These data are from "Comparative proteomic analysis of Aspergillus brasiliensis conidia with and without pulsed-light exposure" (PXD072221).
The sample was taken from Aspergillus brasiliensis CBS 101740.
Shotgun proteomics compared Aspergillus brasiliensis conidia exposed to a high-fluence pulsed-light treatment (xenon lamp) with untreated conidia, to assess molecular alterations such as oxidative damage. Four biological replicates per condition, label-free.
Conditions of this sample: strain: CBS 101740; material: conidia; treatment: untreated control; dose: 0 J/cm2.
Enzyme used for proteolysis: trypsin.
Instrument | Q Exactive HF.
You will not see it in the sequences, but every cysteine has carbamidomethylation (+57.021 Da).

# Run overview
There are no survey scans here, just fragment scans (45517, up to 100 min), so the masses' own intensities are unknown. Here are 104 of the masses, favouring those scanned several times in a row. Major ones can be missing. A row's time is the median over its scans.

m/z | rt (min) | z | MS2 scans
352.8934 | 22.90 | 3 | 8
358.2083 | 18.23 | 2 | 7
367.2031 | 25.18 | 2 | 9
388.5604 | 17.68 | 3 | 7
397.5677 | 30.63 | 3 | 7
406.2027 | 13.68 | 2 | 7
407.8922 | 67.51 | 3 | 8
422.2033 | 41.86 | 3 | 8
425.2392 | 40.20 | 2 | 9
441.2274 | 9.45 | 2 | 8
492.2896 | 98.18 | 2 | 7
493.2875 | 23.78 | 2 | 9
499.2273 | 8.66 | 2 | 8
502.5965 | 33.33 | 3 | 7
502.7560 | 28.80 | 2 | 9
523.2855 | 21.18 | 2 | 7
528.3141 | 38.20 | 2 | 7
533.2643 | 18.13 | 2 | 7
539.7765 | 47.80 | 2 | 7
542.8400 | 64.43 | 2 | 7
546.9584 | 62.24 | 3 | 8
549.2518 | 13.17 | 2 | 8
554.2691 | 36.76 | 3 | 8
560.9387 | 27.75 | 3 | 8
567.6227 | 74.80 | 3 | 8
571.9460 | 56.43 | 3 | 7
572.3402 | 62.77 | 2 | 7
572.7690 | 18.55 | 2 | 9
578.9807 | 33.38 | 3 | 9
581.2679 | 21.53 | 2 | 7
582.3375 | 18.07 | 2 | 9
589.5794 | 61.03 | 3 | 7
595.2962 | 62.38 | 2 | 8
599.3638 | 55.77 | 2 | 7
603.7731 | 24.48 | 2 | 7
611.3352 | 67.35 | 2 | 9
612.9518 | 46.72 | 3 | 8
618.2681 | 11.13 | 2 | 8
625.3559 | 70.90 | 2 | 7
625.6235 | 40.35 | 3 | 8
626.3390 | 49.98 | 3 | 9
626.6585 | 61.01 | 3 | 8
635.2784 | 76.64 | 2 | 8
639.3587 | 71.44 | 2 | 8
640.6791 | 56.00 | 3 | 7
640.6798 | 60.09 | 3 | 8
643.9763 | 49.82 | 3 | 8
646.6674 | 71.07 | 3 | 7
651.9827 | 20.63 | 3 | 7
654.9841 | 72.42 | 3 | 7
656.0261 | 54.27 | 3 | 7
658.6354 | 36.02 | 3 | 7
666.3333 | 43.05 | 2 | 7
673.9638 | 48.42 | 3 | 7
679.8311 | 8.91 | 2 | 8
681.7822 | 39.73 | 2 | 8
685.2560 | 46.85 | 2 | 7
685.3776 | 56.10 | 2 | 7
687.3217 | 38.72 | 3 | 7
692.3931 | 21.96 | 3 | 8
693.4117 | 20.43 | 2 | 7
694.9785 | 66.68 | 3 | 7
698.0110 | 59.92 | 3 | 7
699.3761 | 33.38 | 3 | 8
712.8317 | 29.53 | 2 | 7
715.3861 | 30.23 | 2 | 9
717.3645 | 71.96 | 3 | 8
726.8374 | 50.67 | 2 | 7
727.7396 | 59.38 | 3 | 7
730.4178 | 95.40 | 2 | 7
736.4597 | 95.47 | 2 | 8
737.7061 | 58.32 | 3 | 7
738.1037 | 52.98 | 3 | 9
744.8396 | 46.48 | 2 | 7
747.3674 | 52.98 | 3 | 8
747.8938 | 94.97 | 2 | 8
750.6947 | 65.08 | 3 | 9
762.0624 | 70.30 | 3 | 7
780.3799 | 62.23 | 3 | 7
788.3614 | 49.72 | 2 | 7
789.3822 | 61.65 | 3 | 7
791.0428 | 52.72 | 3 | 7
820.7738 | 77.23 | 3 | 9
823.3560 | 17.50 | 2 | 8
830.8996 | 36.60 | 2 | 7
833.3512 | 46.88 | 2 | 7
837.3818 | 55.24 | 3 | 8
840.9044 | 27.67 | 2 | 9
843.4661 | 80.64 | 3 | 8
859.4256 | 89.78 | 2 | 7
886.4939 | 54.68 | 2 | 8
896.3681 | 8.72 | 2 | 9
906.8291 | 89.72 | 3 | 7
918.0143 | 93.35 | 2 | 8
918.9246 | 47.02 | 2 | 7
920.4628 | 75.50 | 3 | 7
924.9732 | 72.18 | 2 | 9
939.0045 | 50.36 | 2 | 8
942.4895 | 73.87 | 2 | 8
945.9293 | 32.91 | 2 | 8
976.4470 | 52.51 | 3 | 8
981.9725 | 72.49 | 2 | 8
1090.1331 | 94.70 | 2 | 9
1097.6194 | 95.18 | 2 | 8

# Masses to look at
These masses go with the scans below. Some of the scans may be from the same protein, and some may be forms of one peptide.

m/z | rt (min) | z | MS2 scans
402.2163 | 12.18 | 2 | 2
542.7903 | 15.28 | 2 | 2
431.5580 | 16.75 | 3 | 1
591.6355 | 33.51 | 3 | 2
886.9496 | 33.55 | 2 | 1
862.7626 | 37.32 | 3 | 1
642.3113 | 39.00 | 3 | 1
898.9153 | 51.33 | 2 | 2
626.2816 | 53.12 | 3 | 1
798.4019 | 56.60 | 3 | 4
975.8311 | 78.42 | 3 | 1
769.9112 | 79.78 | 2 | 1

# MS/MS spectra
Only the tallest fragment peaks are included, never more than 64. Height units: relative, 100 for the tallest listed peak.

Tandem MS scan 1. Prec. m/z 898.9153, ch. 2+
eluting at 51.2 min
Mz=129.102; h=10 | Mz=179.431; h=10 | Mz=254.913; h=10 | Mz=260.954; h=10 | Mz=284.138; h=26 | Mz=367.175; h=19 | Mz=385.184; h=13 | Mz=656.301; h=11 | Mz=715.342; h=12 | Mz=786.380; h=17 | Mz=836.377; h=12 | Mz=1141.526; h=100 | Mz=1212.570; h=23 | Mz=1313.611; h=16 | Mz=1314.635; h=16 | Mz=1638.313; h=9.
What each peak is: 715.34 y7, 786.38 y8 +A, 1141.53 y11 +PEE, 1212.57 y12 +A, 1313.61 y13 +T, 656.30 b6, 385.18 y8-NH3 2+, 284.14 PW internal
Top candidate: AEPWTAPEEAPSPMAGR
Probability: 90%
Other possibilities: -
Source protein: DUF6987 domain-containing protein (ASPBRDRAFT_130294, A0A1L9UDQ2)

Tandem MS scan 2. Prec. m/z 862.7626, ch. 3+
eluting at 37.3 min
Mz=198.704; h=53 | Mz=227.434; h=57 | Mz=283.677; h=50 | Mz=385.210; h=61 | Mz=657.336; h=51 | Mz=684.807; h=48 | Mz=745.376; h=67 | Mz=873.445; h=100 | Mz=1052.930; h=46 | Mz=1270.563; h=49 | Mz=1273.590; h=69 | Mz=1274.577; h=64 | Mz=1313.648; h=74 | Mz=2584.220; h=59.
What each peak is: 745.38 y6, 873.45 y7 +Q, 1313.65 y11, 657.34 y11 2+, 1273.59 b12
Top candidate: VGKDIEGMKDEAPTELQDQVQQK
Probability: 60%
Other possibilities: none of these (40%)
Source protein: DUF6987 domain-containing protein (ASPBRDRAFT_130294, A0A1L9UDQ2), if the peptide is right

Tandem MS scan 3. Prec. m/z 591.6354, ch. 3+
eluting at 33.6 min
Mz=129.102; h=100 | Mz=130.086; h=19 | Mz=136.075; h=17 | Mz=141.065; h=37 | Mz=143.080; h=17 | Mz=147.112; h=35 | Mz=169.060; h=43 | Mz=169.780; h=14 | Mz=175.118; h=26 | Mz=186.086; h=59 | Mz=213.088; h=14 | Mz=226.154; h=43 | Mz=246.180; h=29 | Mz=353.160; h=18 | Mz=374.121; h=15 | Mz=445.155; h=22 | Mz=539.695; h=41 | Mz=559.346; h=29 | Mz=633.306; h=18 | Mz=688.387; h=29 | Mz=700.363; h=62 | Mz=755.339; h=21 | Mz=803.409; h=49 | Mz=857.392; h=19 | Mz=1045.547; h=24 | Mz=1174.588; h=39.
What each peak is: 147.11 y1 +K, 246.18 y2 +V, 559.35 y5 +EAL, 688.39 y6 +E, 803.41 y7 +D, 1045.55 y9 +EL, 1174.59 y10 +E, 700.36 y12 2+ +PK, 186.09 b2 +AN, 857.39 b8, 129.10 y1-H2O, 130.09 y1-NH3, 169.06 b2-NH3, 226.15 PK internal, 374.12 DEE internal, 445.16 DEEA internal
Top candidate: ANSTPKEELDEEALVK
Probability: 99%
Other possibilities: -
Source protein: DUF6987 domain-containing protein (ASPBRDRAFT_130294, A0A1L9UDQ2)

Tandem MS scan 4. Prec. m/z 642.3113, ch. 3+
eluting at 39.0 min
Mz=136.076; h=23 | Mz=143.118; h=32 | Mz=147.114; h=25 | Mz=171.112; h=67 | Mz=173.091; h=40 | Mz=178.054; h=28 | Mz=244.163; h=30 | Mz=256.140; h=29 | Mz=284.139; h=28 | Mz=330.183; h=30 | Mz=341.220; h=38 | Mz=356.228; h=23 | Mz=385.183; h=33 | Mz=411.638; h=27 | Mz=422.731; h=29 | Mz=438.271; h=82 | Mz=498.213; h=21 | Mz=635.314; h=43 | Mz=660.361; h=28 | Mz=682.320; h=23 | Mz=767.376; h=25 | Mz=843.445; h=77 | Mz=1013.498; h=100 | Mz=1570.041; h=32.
What each peak is: 147.11 y1 +K, 330.18 y6 2+, 843.45 y8 +PS, 635.31 y12 2+, 173.09 a2, 682.32 PWTAPE internal
Top candidate: AEPWTAPEEAPSPMAGRK
Probability: 60%
Other possibilities: none of these (40%)
Source protein: DUF6987 domain-containing protein (ASPBRDRAFT_130294, A0A1L9UDQ2), if the peptide is right

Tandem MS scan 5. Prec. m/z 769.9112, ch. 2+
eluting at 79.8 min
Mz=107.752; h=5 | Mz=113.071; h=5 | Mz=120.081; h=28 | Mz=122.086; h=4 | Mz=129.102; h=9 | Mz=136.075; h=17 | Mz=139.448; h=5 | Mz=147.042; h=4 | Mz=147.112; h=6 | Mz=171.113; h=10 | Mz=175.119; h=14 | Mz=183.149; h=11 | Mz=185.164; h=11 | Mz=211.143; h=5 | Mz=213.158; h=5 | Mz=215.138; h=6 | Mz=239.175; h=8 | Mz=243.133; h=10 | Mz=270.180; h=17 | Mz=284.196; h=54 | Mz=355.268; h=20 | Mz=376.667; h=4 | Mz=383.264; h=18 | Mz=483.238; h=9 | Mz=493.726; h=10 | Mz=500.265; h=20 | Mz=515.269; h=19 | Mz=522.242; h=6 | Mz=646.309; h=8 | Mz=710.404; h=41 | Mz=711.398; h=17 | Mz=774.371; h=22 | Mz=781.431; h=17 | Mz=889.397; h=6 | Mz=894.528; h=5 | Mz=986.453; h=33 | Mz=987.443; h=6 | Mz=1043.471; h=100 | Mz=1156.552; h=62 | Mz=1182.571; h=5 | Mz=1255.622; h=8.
What each peak is: 175.12 y1 +R, 515.27 y4 +PWG, 646.31 y5 +M, 774.37 y6 +Q, 889.40 y7 +D, 986.45 y8 +P, 493.73 y8 2+, 1043.47 y9 +G, 522.24 y9 2+, 1156.55 y10 +I, 1255.62 y11 +V, 171.11 b2 +LG, 284.20 b3 +L, 383.26 b4 +V, 355.27 a4, 185.16 LV-CO internal, 213.16 LV internal, 270.18 GLV internal
Top candidate: LGLVIGPDQMPWGR
Probability: 99%
Other possibilities: -
Source protein: DUF6987 domain-containing protein (ASPBRDRAFT_130294, A0A1L9UDQ2)

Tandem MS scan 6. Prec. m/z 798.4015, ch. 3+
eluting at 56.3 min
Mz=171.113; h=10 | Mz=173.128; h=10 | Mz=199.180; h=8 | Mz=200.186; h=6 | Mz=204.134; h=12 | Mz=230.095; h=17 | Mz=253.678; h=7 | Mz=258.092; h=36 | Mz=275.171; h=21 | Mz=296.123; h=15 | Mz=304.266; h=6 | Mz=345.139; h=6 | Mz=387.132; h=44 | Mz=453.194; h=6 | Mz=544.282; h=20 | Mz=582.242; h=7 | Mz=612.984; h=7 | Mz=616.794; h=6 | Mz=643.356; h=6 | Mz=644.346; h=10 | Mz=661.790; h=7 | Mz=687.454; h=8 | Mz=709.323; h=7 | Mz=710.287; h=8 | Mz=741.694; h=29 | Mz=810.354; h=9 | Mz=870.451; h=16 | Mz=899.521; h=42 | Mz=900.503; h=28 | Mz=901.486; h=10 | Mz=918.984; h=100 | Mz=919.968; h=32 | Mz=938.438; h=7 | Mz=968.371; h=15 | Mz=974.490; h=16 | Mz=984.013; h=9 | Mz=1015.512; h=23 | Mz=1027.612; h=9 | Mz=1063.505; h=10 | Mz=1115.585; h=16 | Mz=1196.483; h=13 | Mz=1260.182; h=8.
What each peak is: 204.13 y2 +GK, 275.17 y3 +A, 899.52 y9, 1027.61 y10 +K, 870.45 y16 2+, 918.98 y17 2+ +P, 1063.51 y19 2+ +CE, 741.69 y20 3+ +P, 171.11 b2 +AV, 974.49 y18-H2O 2+, 387.13 PCE internal, 453.19 EPPE internal, 582.24 PPEEE internal
Top candidate: AVPCEPPEEEVEKPDLSVLAGK
Probability: 90%
Other possibilities: -
Source protein: DUF6987 domain-containing protein (ASPBRDRAFT_130294, A0A1L9UDQ2)

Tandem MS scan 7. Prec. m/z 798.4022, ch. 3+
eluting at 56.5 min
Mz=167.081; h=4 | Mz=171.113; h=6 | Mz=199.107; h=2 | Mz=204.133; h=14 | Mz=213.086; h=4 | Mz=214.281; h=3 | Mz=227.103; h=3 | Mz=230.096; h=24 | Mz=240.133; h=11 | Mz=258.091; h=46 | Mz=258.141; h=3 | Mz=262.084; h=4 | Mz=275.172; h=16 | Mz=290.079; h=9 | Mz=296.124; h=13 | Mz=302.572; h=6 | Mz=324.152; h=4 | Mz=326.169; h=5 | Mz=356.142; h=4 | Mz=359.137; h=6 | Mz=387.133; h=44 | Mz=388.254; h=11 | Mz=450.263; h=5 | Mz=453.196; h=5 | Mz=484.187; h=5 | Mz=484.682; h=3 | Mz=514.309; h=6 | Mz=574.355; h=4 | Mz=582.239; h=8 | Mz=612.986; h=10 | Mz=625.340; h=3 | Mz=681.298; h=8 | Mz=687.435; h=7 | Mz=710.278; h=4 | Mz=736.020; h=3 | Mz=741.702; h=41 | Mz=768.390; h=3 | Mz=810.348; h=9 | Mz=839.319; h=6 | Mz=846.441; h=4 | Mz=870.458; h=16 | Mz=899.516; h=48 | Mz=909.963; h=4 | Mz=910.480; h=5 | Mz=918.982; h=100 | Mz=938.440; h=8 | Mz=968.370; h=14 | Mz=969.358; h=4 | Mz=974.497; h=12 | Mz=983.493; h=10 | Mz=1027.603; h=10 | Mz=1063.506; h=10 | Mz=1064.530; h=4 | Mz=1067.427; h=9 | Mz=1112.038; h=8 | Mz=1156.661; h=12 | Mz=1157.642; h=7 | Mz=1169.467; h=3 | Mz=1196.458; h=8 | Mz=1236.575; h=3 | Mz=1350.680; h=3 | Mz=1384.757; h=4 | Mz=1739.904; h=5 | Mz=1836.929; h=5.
Same precursor as scan 6 and at about the same time. Shared peaks include scan 6's y2, y3, y9, y10, y16 2+, y17 2+, y19 2+ and y20 3+.
What each peak is: 204.13 y2 +GK, 275.17 y3 +A, 388.25 y4 +L, 574.36 y6 +SV, 687.44 y7 +L, 899.52 y9 +PD, 450.26 y9 2+, 1027.60 y10 +K, 514.31 y10 2+, 1156.66 y11 +E, 1384.76 y13 +EV, 1739.90 y16 +PEE, 870.46 y16 2+, 1836.93 y17 +P, 918.98 y17 2+, 983.49 y18 2+ +E, 1063.51 y19 2+ +C, 1112.04 y20 2+ +P, 741.70 y20 3+, 171.11 b2 +AV, 258.14 y3-NH3, 909.96 y17-H2O 2+, 910.48 y17-NH3 2+, 974.50 y18-H2O 2+, 199.11 EP-CO internal, 213.09 PD internal, 227.10 EP internal, 230.10 PC-CO internal, 258.09 PC internal, 262.08 CE-CO internal, 290.08 CE internal, 324.15 EPP internal, 326.17 PDL internal, 356.14 PEE internal, 387.13 PCE internal, 453.20 EPPE internal, 484.19 PCEP internal, 582.24 PPEEE internal, 710.28 PCEPPE internal
Top candidate: AVPCEPPEEEVEKPDLSVLAGK
Probability: 99%
Other possibilities: -
Source protein: DUF6987 domain-containing protein (ASPBRDRAFT_130294, A0A1L9UDQ2)

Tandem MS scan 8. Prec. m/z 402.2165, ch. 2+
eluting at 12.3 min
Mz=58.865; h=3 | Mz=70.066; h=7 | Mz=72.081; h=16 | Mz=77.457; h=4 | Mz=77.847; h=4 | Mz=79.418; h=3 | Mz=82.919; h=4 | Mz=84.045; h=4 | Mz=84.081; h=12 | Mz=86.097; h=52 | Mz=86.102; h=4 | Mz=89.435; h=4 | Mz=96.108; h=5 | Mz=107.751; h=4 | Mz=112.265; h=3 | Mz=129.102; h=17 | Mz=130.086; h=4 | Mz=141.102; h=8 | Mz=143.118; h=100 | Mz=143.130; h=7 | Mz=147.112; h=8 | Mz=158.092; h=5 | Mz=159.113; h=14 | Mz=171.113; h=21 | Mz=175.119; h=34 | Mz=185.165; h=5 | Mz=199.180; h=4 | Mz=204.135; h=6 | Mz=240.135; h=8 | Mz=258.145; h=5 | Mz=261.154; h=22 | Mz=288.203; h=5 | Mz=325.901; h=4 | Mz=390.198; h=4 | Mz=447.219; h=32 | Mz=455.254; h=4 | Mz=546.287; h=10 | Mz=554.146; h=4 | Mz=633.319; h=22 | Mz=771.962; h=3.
What each peak is: 147.11 y1 +K, 204.14 y2 +G, 261.15 y3 +G, 390.20 y4 +E, 447.22 y5 +G, 546.29 y6 +V, 633.32 y7 +S, 171.11 b2 +GL, 258.15 b3 +S, 129.10 y1-H2O, 130.09 y1-NH3, 240.14 b3-H2O, 143.12 a2, 72.08 Imm-V, 84.05 Imm-E-H2O, 84.08 Imm-K-NH3, 86.10 Imm-L/I
Top candidate: GLSVGEGGK
Probability: 99%
Other possibilities: -
Source protein: DUF6987 domain-containing protein (ASPBRDRAFT_130294, A0A1L9UDQ2)

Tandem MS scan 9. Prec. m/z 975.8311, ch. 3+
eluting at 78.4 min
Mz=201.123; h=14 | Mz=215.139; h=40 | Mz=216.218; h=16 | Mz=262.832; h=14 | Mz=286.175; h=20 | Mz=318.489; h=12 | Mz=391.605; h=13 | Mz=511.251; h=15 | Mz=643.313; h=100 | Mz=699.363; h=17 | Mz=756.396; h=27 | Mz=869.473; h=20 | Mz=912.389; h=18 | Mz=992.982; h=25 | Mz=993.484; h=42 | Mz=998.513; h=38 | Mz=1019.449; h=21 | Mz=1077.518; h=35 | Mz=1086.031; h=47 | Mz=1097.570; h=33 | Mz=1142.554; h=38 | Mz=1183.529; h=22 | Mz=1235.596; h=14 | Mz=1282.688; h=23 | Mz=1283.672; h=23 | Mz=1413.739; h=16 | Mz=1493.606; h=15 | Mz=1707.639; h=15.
What each peak is: 643.31 y5, 756.40 y6 +I, 869.47 y7 +L, 1097.57 y9 +VE, 1282.69 y11 +GK, 1413.74 y12 +M, 992.98 y18 2+, 1086.03 y19 2+ +W, 1142.55 y20 2+ +I, 215.14 b2 +TI, 286.18 b3 +A, 998.51 b10, 1077.52 y19-NH3 2+, 511.25 b6-H2O, 993.48 y18 2+ isotope
Top candidate: TIAADGLIWGDNGEVMGKVELIPQNER
Probability: 90%
Other possibilities: -
Source protein: DUF6987 domain-containing protein (ASPBRDRAFT_130294, A0A1L9UDQ2)

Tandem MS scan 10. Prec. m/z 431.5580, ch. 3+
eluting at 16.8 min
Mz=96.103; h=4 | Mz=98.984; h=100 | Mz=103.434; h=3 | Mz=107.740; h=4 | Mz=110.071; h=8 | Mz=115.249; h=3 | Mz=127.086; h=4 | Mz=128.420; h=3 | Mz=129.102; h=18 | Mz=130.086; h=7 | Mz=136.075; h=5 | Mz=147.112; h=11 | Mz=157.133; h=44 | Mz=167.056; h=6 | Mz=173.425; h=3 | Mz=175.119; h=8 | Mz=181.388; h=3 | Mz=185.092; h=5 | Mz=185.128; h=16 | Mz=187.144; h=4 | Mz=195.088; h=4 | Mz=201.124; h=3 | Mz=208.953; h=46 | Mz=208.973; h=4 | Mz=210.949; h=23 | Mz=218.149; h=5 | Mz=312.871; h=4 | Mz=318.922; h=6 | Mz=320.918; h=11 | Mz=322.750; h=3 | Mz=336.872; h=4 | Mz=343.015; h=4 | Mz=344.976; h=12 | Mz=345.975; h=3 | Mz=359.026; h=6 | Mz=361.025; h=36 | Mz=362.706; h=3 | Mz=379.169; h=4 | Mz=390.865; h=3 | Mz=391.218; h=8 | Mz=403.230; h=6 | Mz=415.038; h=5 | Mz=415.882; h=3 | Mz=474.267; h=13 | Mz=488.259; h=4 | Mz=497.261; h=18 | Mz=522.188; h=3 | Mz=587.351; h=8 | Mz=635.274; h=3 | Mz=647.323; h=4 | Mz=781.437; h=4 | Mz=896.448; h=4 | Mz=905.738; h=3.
What each peak is: 147.11 y1 +K, 218.15 y2 +A, 403.23 y4 +AN, 474.27 y5 +A, 587.35 y6 +I, 362.71 y7 2+ +H, 781.44 y8 +G, 391.22 y8 2+, 896.45 y9 +D, 497.26 y10 2+ +P, 185.13 b2 +AL, 129.10 y1-H2O, 130.09 y1-NH3, 201.12 y2-NH3, 488.26 y10-H2O 2+, 157.13 a2, 110.07 Imm-H
Top candidate: ALDPDGHIAANAK
Probability: 99%
Other possibilities: -
Source protein: DUF6987 domain-containing protein (ASPBRDRAFT_130294, A0A1L9UDQ2)

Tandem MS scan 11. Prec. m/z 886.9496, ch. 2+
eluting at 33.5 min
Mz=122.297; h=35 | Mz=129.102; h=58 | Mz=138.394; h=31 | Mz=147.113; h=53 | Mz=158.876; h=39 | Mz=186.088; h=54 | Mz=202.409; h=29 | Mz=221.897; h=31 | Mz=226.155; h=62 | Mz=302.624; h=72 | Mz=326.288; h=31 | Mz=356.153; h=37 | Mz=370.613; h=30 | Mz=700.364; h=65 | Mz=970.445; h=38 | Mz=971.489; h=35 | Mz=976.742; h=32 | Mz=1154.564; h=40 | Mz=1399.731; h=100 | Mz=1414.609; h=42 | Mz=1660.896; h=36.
The same neutral mass as scan 3, in a different charge state and at about the same time. Recurring here: that scan's b2, y1 and y12 2+.
What each peak is: 147.11 y1 +K, 1399.73 y12, 700.36 y12 2+, 186.09 b2 +AN, 1414.61 b13, 129.10 y1-H2O, 356.15 b4-H2O
Top candidate: ANSTPKEELDEEALVK
Probability: 90%
Other possibilities: -
Source protein: DUF6987 domain-containing protein (ASPBRDRAFT_130294, A0A1L9UDQ2)

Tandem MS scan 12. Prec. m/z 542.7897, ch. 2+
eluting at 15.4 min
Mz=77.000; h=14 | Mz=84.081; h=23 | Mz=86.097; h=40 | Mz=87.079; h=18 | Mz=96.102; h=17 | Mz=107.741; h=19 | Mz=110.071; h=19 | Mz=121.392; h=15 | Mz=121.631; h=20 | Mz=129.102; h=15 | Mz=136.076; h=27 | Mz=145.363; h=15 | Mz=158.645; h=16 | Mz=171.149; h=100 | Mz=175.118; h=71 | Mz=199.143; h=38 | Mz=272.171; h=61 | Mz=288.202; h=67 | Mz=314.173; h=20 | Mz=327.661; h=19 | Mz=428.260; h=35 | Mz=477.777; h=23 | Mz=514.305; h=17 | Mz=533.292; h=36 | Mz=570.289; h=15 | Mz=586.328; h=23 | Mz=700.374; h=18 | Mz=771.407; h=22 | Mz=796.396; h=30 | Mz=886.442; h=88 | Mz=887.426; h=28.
What each peak is: 175.12 y1 +R, 428.26 y4 +PVG, 586.33 y6 +GT, 700.37 y7 +N, 771.41 y8 +A, 886.44 y9 +D, 199.14 b2 +VV, 314.17 b3 +D, 171.15 a2
Top candidate: VVDANGTPVGR
Probability: 99%
Other possibilities: -
Source protein: DUF6987 domain-containing protein (ASPBRDRAFT_130294, A0A1L9UDQ2)

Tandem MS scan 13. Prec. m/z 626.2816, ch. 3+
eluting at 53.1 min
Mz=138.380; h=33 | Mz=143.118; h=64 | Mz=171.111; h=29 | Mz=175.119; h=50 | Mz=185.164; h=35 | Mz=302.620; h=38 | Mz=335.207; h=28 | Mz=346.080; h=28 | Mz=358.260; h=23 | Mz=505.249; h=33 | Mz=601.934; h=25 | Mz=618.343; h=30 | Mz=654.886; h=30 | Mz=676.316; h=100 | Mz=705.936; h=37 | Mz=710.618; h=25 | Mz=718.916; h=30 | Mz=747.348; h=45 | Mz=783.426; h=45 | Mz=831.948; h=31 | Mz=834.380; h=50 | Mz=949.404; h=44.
What each peak is: 175.12 y1 +R, 505.25 y4 +CIG, 676.32 y6 +GN, 747.35 y7 +A, 834.38 y8 +S, 949.40 y9 +D, 171.11 b2 +AV, 143.12 a2
Top candidate: AVDDDGEILDSAGNCIGR
Probability: 90%
Other possibilities: -
Source protein: DUF6987 domain-containing protein (ASPBRDRAFT_130294, A0A1L9UDQ2)

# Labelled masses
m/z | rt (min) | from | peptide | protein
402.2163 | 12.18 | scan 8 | GLSVGEGGK | DUF6987 domain-containing protein (A0A1L9UDQ2)
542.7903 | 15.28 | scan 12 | VVDANGTPVGR | DUF6987 domain-containing protein (A0A1L9UDQ2)
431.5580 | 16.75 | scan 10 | ALDPDGHIAANAK | DUF6987 domain-containing protein (A0A1L9UDQ2)
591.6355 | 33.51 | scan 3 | ANSTPKEELDEEALVK | DUF6987 domain-containing protein (A0A1L9UDQ2)
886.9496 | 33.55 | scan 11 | ANSTPKEELDEEALVK | DUF6987 domain-containing protein (A0A1L9UDQ2)
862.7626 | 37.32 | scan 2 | VGKDIEGMKDEAPTELQDQVQQK (uncertain) | DUF6987 domain-containing protein (A0A1L9UDQ2), if the peptide is right
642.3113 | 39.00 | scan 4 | AEPWTAPEEAPSPMAGRK (uncertain) | DUF6987 domain-containing protein (A0A1L9UDQ2), if the peptide is right
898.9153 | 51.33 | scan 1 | AEPWTAPEEAPSPMAGR | DUF6987 domain-containing protein (A0A1L9UDQ2)
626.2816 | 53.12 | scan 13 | AVDDDGEILDSAGNCIGR | DUF6987 domain-containing protein (A0A1L9UDQ2)
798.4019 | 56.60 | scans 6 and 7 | AVPCEPPEEEVEKPDLSVLAGK | DUF6987 domain-containing protein (A0A1L9UDQ2)
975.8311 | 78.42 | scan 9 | TIAADGLIWGDNGEVMGKVELIPQNER | DUF6987 domain-containing protein (A0A1L9UDQ2)
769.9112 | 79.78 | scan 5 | LGLVIGPDQMPWGR | DUF6987 domain-containing protein (A0A1L9UDQ2)

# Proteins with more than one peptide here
- Scans 1, 3, 5, 6, 7, 8, 9, 10, 11, 12 and 13: 9 peptides of DUF6987 domain-containing protein (ASPBRDRAFT_130294, A0A1L9UDQ2). These scans cover residues 243-251, 474-487, 500-526, 588-609, 687-697, 710-744, 856-871 and 893-905 of its 1026 residues. Scans 2 and 4 may belong here too.